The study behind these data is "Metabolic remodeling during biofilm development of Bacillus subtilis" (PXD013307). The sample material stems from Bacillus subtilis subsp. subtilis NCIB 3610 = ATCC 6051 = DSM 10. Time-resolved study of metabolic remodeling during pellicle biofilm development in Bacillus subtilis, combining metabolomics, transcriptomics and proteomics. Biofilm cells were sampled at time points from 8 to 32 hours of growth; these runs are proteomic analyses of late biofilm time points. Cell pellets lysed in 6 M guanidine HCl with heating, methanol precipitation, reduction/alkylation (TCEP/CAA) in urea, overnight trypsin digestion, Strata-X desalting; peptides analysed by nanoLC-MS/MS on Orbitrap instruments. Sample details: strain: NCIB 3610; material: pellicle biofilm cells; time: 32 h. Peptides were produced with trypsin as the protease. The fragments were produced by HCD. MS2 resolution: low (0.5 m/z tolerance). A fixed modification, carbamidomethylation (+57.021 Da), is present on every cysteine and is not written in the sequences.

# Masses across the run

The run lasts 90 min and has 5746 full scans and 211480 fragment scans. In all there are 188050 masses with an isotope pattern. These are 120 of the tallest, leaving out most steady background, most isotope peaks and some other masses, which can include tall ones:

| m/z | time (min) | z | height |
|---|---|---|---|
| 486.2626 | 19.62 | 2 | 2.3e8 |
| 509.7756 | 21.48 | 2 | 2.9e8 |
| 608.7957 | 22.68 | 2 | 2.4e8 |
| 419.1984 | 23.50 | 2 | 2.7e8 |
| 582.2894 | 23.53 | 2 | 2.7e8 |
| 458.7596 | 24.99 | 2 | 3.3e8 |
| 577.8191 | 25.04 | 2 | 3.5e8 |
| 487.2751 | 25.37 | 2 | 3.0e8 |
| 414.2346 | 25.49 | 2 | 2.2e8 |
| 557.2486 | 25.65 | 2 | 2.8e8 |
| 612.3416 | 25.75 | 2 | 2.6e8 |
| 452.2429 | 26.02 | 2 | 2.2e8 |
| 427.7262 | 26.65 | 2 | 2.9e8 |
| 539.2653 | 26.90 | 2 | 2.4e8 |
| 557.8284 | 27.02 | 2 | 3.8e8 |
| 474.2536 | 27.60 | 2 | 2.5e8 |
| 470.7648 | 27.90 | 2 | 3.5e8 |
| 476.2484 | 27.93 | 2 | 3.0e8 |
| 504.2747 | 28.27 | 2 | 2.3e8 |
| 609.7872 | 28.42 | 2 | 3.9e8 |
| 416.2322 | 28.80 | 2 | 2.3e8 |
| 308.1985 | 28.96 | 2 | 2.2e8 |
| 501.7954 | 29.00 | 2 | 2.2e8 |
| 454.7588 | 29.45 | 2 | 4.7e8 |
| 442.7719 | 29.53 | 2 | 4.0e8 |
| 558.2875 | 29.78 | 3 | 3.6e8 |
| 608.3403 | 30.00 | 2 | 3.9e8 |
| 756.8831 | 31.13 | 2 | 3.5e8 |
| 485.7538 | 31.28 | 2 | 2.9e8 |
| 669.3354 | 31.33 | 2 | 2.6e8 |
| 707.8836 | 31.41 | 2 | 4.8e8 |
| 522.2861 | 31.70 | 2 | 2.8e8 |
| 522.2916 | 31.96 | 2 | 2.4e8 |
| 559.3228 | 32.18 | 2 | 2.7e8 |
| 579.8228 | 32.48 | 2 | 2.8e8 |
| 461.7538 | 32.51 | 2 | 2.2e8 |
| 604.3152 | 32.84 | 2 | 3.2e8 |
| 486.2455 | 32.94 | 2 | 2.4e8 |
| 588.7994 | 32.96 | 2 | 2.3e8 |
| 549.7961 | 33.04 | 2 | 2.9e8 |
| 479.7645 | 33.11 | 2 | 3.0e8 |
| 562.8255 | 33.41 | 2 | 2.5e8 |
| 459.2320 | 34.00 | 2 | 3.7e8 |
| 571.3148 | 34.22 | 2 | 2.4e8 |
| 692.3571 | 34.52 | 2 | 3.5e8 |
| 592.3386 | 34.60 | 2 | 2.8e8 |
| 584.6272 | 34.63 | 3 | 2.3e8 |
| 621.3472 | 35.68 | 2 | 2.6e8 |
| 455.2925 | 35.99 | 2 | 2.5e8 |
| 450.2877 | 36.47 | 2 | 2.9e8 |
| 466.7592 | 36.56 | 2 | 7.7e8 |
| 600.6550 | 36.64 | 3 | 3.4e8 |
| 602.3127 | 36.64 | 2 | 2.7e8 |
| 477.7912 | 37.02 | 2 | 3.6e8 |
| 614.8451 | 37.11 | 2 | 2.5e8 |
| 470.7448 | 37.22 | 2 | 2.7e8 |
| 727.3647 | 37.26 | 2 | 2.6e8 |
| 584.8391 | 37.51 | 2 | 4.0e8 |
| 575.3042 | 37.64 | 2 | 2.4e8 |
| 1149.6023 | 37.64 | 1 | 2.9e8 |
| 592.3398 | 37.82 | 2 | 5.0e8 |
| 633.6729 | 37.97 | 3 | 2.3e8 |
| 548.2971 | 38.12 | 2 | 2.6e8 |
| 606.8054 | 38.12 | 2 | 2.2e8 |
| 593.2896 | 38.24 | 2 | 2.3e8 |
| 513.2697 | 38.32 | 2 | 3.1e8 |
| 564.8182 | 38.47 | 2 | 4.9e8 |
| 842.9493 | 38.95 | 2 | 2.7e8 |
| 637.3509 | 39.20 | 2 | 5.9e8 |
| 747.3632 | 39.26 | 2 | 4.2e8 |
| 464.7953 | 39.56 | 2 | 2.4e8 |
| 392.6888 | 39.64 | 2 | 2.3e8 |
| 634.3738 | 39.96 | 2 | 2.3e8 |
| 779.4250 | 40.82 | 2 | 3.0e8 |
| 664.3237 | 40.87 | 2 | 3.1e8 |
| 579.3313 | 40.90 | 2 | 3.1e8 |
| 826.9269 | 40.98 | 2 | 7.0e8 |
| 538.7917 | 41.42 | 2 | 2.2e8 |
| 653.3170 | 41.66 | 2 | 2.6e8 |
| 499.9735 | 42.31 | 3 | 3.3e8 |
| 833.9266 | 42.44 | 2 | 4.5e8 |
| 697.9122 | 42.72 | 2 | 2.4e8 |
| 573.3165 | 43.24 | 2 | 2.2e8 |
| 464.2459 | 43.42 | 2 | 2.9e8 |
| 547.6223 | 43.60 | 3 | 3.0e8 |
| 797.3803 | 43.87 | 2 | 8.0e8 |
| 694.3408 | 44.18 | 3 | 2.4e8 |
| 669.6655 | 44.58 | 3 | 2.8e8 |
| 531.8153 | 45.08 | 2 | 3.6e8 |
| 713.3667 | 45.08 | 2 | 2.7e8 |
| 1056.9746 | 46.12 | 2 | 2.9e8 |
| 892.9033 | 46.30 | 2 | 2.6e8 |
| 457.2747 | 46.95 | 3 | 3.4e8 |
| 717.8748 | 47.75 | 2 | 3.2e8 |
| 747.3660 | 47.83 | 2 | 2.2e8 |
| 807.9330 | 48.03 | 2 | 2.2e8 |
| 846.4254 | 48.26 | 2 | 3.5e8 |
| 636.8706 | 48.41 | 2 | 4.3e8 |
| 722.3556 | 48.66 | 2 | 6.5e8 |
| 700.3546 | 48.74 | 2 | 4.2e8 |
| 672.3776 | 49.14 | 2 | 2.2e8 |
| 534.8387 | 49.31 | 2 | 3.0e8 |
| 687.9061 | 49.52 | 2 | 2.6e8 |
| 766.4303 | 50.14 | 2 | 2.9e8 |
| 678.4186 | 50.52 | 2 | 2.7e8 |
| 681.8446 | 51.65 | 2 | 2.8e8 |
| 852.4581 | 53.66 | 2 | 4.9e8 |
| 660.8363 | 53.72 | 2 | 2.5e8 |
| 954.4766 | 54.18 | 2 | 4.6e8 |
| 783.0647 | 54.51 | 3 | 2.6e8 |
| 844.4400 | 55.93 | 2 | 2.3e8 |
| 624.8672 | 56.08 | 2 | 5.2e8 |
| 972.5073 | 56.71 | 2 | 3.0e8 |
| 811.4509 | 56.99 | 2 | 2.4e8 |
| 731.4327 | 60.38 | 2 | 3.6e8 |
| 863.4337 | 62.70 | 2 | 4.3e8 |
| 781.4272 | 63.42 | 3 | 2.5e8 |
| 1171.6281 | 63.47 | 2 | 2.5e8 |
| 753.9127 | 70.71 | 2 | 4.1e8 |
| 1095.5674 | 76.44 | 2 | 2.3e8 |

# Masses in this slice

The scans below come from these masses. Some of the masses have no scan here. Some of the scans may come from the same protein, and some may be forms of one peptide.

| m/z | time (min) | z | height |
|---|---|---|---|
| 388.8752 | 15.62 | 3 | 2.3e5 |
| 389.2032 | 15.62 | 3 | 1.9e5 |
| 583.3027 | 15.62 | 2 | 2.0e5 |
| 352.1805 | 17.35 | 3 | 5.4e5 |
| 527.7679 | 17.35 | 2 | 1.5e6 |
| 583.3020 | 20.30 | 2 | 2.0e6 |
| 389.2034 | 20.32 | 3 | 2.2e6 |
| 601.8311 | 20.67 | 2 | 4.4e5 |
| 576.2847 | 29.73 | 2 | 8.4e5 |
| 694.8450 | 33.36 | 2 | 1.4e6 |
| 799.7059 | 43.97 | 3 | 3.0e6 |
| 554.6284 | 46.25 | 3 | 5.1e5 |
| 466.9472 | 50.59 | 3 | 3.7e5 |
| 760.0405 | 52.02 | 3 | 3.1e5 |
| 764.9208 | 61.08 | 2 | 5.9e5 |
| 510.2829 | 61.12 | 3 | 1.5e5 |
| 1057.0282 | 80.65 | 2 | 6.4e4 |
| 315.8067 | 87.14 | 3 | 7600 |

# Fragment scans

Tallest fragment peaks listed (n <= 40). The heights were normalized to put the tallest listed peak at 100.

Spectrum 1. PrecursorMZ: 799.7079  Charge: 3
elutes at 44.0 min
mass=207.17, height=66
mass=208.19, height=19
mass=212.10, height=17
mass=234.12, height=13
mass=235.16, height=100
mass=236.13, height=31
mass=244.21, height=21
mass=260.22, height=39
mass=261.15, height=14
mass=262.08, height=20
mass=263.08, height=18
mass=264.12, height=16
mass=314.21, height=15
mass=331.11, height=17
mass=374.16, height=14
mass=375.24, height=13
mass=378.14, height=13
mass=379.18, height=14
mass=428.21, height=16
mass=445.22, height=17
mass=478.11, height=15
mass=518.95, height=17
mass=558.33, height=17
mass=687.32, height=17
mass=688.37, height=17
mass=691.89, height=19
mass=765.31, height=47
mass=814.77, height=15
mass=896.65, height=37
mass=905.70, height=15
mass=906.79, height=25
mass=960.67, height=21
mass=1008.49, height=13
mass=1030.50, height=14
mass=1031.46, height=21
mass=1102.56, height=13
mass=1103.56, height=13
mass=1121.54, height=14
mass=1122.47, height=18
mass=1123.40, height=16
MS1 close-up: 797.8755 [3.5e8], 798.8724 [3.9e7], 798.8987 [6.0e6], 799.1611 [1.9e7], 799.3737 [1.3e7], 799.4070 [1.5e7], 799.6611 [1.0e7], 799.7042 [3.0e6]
First choice: unknown

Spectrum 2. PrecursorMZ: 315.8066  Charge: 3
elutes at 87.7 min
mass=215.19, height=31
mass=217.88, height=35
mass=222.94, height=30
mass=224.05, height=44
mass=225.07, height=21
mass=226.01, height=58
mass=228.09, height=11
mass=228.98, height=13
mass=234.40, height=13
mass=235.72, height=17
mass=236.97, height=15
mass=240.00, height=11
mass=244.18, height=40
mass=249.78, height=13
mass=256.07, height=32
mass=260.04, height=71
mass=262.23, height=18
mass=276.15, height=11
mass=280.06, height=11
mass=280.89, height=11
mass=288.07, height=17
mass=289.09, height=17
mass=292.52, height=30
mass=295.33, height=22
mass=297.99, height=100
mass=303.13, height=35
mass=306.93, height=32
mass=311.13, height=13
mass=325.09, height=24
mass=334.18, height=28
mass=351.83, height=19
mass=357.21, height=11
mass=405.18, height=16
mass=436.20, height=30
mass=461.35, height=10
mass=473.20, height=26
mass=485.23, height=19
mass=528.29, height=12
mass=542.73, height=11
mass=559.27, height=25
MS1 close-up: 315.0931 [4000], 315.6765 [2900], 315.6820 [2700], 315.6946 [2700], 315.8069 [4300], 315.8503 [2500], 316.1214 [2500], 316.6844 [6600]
First choice: unassigned

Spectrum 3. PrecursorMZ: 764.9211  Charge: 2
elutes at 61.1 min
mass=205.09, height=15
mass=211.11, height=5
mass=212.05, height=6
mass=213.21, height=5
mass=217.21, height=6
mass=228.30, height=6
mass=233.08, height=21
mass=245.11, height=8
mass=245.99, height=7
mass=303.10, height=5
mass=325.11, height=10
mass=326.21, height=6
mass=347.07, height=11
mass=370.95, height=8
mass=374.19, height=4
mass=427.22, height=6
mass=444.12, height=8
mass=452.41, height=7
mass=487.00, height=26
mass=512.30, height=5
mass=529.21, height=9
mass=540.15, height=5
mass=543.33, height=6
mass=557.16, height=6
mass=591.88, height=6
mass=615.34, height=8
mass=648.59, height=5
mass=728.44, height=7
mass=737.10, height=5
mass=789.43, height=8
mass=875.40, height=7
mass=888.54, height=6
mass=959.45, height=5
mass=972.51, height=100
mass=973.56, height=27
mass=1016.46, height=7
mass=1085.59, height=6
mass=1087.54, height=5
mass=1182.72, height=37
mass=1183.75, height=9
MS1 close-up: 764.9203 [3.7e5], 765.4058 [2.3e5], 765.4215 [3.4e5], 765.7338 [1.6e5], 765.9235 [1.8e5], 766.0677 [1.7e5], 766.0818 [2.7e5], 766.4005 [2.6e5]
First choice: TMNPLPFLQALQR - very high, 99%
Matched peaks: 303.10: y2, 615.34: y5, 728.44: y6, 875.40: y7, 972.51: y8, 487.00: y8(2+), 1085.59: y9, 543.33: y9(2+), 1182.72: y10, 591.88: y10(2+), 233.08: b2, 347.07: b3, 444.12: b4, 557.16: b5, 427.22: b4-17, 540.15: b5-17, 205.09: a2, 529.21: a5, 973.56: y8 isotope, 1183.75: y10 isotope

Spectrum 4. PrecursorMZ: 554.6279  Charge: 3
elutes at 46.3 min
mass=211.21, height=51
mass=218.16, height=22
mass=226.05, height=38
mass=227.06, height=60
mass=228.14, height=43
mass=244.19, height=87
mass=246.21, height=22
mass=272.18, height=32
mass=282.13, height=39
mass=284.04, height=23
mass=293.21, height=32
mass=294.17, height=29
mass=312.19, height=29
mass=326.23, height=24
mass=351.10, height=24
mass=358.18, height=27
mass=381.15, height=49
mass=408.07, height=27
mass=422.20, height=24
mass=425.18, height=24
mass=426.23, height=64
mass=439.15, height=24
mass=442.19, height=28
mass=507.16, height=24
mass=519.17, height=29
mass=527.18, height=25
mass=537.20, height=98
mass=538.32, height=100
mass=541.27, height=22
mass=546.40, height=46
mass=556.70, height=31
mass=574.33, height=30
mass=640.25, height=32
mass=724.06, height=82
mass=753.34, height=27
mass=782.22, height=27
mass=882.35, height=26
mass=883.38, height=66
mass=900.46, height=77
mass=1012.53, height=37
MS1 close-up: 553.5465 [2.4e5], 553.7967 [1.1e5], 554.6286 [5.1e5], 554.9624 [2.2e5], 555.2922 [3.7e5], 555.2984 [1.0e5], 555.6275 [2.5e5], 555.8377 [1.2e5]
First choice: no reliable match

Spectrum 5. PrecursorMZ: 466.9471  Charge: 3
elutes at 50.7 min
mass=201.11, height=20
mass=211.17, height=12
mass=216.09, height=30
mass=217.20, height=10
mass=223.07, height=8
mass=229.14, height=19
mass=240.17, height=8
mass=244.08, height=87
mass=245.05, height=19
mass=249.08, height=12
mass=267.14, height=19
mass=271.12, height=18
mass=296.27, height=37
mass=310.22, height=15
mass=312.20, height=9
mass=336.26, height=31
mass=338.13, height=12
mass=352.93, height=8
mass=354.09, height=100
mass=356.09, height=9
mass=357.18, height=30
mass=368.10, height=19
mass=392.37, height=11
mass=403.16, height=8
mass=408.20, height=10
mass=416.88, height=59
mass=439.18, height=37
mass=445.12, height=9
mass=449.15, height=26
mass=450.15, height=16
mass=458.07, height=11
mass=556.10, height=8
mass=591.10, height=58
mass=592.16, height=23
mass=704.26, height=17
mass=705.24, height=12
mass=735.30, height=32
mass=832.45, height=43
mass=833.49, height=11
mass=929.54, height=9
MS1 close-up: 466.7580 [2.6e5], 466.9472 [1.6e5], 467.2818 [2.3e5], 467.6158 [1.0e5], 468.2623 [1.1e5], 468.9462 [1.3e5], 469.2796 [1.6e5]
First choice: GWLIPPPLHLQK - moderate, 65%
Matched peaks: 735.30: y6, 368.10: y6(2+), 832.45: y7, 416.88: y7(2+), 929.54: y8, 244.08: b2, 357.18: b3, 240.17: y6-17(3+), 216.09: a2, 833.49: y7 isotope

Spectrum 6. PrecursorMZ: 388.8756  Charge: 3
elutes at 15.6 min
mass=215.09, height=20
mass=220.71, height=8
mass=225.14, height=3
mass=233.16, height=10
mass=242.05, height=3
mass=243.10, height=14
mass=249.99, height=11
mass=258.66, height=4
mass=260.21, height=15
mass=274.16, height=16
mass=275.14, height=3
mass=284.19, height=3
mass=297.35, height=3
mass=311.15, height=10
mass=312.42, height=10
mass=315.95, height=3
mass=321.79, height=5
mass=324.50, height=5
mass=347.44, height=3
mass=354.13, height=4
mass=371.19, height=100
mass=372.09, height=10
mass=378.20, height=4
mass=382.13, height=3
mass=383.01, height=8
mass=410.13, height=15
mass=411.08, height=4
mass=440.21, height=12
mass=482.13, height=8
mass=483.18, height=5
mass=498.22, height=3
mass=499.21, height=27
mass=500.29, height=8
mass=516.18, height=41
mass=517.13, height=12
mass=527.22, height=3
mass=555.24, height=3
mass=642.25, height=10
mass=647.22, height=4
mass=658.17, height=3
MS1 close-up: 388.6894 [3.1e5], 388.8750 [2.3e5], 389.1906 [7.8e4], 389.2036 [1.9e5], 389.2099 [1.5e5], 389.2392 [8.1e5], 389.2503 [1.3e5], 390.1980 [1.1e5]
First choice: QAE(-h2o)VISDHRK - high, 85%
Matched peaks: 440.21: y3, 220.71: y3(2+), 555.24: y4, 642.25: y5, 321.79: y5(2+), 215.09: y5(3+), 378.20: y6(2+), 311.15: b3, 410.13: b4, 383.01: precursor-18(3+), 411.08: b4 isotope

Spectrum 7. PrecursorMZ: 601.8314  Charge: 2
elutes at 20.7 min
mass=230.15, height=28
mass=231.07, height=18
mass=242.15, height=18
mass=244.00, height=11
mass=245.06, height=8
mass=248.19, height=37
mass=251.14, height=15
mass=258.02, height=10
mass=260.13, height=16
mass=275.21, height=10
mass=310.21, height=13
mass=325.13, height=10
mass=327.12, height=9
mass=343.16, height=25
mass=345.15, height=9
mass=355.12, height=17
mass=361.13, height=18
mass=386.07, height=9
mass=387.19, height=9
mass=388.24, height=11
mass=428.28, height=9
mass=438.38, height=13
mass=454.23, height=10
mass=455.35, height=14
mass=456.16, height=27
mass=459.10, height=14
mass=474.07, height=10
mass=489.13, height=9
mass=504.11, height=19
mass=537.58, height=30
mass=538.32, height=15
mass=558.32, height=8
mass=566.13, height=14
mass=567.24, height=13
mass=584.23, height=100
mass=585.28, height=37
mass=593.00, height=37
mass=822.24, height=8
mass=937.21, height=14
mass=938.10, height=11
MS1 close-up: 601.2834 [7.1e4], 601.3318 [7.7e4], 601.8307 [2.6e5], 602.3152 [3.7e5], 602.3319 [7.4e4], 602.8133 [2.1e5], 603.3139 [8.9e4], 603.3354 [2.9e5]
First choice: unassigned

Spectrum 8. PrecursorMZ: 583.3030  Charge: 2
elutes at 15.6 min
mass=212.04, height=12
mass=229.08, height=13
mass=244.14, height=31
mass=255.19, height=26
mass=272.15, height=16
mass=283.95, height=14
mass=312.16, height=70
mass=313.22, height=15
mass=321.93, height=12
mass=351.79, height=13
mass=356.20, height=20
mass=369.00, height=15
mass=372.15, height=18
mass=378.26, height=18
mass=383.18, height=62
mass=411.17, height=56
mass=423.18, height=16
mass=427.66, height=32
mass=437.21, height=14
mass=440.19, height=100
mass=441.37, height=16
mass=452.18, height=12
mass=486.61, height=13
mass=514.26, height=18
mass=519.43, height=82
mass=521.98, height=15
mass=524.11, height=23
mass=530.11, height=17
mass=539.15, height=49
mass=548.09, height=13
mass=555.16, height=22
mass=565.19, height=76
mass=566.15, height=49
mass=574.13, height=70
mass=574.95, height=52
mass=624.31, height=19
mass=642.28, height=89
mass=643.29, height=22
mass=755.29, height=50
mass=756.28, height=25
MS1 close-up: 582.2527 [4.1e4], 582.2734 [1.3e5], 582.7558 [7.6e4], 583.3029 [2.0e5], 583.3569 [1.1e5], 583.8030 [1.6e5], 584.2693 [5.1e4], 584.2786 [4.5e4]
Relative to scan 6, the neutral mass is about 0.99 Da heavier. Shared peaks include that scan's y3, y4, y5, y5(2+) and y6(2+).
First choice: (pyro)-QAEVISDHRK - very high, 99%
Matched peaks: 440.19: y3, 555.16: y4, 642.28: y5, 321.93: y5(2+), 755.29: y6, 378.26: y6(2+), 427.66: y7(2+), 312.16: b3, 411.17: b4, 524.11: b5, 624.31: y5-18, 283.95: a3, 574.13: precursor-18(2+), 441.37: y3 isotope, 643.29: y5 isotope, 756.28: y6 isotope

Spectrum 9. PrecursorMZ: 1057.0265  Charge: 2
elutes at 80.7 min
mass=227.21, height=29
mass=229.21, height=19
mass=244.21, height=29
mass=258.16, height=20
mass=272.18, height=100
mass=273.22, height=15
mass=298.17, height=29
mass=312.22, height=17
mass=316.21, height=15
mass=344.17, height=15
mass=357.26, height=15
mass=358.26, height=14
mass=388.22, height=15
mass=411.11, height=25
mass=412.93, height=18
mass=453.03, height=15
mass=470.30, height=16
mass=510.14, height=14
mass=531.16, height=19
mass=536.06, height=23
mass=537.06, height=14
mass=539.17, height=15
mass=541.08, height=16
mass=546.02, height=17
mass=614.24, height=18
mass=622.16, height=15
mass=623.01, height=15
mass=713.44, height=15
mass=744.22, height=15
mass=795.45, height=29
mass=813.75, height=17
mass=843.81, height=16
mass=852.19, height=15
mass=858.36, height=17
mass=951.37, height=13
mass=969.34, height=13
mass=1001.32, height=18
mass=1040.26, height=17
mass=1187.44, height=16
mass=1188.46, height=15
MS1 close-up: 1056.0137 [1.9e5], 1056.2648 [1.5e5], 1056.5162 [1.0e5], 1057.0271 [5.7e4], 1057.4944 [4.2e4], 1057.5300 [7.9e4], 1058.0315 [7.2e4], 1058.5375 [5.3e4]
First choice: no reliable match

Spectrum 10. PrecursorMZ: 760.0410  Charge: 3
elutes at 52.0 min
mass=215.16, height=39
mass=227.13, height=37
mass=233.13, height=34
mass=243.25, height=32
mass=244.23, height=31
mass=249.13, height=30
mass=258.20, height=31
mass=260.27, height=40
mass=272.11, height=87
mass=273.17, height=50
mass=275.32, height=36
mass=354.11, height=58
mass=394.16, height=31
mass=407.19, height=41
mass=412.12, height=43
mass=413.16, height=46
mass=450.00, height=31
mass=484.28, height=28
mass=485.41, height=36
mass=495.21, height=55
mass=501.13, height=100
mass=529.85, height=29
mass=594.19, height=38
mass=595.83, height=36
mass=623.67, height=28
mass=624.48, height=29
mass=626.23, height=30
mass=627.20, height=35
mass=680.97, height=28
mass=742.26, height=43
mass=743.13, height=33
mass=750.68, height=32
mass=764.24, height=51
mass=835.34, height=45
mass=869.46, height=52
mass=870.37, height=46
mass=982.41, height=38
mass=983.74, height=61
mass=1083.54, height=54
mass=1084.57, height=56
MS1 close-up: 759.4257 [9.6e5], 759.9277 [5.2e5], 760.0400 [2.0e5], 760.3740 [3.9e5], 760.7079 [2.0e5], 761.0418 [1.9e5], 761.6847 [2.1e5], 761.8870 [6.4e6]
First choice: FLDPDVAASAAAENAAGLVTCSK - high, 90%
Matched peaks: 394.16: y3, 495.21: y4, 594.19: y5, 764.24: y7, 835.34: y8, 529.85: b11(2+), 233.13: a2

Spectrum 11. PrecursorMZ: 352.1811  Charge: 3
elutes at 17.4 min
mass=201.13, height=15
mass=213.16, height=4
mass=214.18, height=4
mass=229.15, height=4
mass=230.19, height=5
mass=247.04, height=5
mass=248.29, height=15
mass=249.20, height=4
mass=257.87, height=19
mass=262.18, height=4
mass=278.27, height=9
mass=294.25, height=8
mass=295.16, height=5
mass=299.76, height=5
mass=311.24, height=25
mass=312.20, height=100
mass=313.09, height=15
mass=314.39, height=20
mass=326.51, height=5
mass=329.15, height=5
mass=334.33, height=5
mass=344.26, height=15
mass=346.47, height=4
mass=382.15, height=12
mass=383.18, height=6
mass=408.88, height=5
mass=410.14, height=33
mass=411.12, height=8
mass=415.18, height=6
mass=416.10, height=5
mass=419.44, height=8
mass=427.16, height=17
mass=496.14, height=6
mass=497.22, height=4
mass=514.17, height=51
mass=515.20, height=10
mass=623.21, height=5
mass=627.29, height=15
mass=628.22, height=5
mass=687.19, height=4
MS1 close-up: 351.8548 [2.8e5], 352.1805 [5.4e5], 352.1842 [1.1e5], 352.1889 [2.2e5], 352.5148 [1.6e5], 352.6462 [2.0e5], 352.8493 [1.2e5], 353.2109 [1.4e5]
First choice: QAEVISDHR - very high, 99%
Matched peaks: 312.20: y2, 427.16: y3, 514.17: y4, 257.87: y4(2+), 627.29: y5, 314.39: y5(2+), 329.15: b3, 311.24: b3-18, 410.14: y3-17 or b4-18, 515.20: y4 isotope

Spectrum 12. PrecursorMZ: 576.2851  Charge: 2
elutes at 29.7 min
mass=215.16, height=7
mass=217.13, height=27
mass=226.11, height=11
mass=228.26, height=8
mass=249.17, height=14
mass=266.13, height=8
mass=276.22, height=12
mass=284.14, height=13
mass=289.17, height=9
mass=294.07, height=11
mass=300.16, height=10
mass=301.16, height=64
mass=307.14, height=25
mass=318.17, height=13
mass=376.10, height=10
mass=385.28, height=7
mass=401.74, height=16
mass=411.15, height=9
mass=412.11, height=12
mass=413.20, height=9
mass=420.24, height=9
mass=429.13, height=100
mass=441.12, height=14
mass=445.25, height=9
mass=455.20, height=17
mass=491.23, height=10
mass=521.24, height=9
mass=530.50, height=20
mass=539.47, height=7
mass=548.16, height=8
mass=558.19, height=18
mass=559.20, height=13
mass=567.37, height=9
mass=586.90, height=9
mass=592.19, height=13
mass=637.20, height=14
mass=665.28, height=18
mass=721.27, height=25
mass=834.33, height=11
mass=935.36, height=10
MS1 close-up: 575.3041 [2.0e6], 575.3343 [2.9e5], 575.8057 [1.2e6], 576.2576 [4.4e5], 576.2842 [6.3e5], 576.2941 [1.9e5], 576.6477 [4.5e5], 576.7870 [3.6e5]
First choice: TDTLETAICK - very high, 99%
Matched peaks: 307.14: y2, 420.24: y3, 491.23: y4, 592.19: y5, 721.27: y6, 834.33: y7, 935.36: y8, 217.13: b2, 318.17: b3, 289.17: y2-18, 300.16: b3-18, 567.37: precursor-18(2+)

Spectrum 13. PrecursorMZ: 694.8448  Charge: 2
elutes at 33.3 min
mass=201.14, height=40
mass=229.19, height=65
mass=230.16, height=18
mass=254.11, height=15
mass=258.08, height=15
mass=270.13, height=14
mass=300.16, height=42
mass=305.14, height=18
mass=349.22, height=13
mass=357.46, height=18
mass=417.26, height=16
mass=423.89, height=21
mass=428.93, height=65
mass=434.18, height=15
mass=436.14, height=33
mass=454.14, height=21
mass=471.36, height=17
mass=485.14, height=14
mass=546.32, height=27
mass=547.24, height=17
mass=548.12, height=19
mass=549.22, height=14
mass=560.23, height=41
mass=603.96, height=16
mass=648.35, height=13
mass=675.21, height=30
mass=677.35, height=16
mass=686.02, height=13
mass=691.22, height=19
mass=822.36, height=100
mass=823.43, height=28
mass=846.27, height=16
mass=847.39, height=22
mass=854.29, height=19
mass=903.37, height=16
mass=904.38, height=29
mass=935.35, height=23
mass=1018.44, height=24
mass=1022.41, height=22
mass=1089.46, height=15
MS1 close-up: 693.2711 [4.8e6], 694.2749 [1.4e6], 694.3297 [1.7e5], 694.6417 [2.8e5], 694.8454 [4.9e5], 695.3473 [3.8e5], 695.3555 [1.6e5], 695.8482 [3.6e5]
First choice: (pyro)-QASPSIFEENKR - very high, 99%
Matched peaks: 417.26: y3, 546.32: y4, 675.21: y5, 822.36: y6, 935.35: y7, 1022.41: y8, 560.23: y9(2+), 603.96: y10(2+), 270.13: b3, 454.14: b5, 349.22: b4-18, 436.14: b5-18, 686.02: precursor-18(2+), 823.43: y6 isotope

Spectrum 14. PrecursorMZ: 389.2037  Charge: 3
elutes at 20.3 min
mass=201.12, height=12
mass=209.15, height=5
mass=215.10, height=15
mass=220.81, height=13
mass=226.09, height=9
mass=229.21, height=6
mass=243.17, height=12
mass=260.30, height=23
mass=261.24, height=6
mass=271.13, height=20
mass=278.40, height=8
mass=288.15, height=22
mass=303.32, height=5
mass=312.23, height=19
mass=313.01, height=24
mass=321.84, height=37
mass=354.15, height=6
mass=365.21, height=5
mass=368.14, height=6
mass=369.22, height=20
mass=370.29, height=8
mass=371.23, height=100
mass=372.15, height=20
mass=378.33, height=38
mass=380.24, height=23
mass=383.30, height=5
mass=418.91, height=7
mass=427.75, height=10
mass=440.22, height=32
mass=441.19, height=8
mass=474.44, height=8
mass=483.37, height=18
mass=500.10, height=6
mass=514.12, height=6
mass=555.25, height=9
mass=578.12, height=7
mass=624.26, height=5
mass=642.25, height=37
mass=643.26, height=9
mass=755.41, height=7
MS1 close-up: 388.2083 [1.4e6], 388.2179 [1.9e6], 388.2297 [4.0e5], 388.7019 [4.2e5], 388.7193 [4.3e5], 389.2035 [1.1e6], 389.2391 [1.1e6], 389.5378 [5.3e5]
Same neutral mass as scan 8, in a different charge state, but 5 min later. Shared peaks include scan 8's b3, y3, y4, y5, y5(2+), y6, y6(2+) and y7(2+).
First choice: (pyro)-QAEVISDHRK - very high, 99%
Matched peaks: 303.32: y2, 440.22: y3, 220.81: y3(2+), 555.25: y4, 278.40: y4(2+), 642.25: y5, 321.84: y5(2+), 215.10: y5(3+), 755.41: y6, 378.33: y6(2+), 427.75: y7(2+), 312.23: b3, 624.26: y5-18, 369.22: y6-18(2+), 483.37: y8-18(2+), 441.19: y3 isotope, 643.26: y5 isotope

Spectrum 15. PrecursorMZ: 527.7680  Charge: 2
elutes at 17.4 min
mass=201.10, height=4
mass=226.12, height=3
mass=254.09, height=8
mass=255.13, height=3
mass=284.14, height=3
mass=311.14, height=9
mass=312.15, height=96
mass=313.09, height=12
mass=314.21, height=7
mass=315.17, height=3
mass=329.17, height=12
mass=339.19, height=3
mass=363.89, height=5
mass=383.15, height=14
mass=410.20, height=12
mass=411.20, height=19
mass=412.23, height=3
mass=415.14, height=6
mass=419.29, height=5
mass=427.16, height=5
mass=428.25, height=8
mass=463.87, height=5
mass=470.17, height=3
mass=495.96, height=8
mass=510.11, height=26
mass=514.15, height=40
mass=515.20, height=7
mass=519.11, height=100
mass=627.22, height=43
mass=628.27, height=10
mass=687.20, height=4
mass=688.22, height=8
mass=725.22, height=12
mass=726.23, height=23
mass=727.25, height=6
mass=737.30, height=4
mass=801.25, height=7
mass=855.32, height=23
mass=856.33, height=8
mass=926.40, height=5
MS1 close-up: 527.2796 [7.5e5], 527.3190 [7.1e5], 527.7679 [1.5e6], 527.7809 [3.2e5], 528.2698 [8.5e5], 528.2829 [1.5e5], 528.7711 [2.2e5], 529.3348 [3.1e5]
Same neutral mass as scan 11, in a different charge state and at about the same time. Shared peaks include scan 11's b3, y2, y3, y4 and y5.
First choice: QAEVISDHR - very high, 99%
Matched peaks: 312.15: y2, 427.16: y3, 514.15: y4, 627.22: y5, 855.32: y7, 926.40: y8, 463.87: y8(2+), 329.17: b3, 628.27: b6, 311.14: b3-18, 411.20: b4-17, 725.22: b7-18, 410.20: b4-18 or y3-17, 428.25: b4 or y7(2+), 726.23: y6 or b7-17, 519.11: precursor-18(2+), 412.23: b4-17 isotope, 515.20: y4 isotope, 856.33: y7 isotope

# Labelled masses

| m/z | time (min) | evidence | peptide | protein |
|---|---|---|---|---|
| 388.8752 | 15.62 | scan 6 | QAE(-h2o)VISDHRK | sdpR |
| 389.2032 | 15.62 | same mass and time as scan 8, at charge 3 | (pyro)-QAEVISDHRK | sdpR |
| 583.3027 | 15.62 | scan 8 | (pyro)-QAEVISDHRK | sdpR |
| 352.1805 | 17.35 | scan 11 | QAEVISDHR | sdpR |
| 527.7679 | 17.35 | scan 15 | QAEVISDHR | sdpR |
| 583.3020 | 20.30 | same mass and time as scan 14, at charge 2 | (pyro)-QAEVISDHRK | sdpR |
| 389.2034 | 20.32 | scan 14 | (pyro)-QAEVISDHRK | sdpR |
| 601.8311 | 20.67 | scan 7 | no label | - |
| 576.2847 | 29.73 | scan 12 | TDTLETAICK | acuB |
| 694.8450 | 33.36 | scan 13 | (pyro)-QASPSIFEENKR | acuB |
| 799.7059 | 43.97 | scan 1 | no label | - |
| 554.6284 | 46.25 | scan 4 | no label | - |
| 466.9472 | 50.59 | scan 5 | GWLIPPPLHLQK (uncertain) | yvdQ, if the peptide is right |
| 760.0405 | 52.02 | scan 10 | FLDPDVAASAAAENAAGLVTCSK | yvdQ |
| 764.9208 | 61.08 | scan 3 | TMNPLPFLQALQR | acuB |
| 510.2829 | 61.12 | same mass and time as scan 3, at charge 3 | TMNPLPFLQALQR | acuB |
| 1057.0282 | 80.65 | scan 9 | no label | - |
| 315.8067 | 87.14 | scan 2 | no label | - |

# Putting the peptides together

- Scans 3, 12 and 13: 3 peptides of Acetoin utilization protein AcuB (acuB, P39066). These scans cover residues 17-26, 55-66 and 187-199 of its 214 residues.
- Scans 6, 8, 11, 14 and 15: 2 peptides of Transcriptional repressor SdpR (sdpR, O32242). These scans cover residues 50-59 of its 90 residues.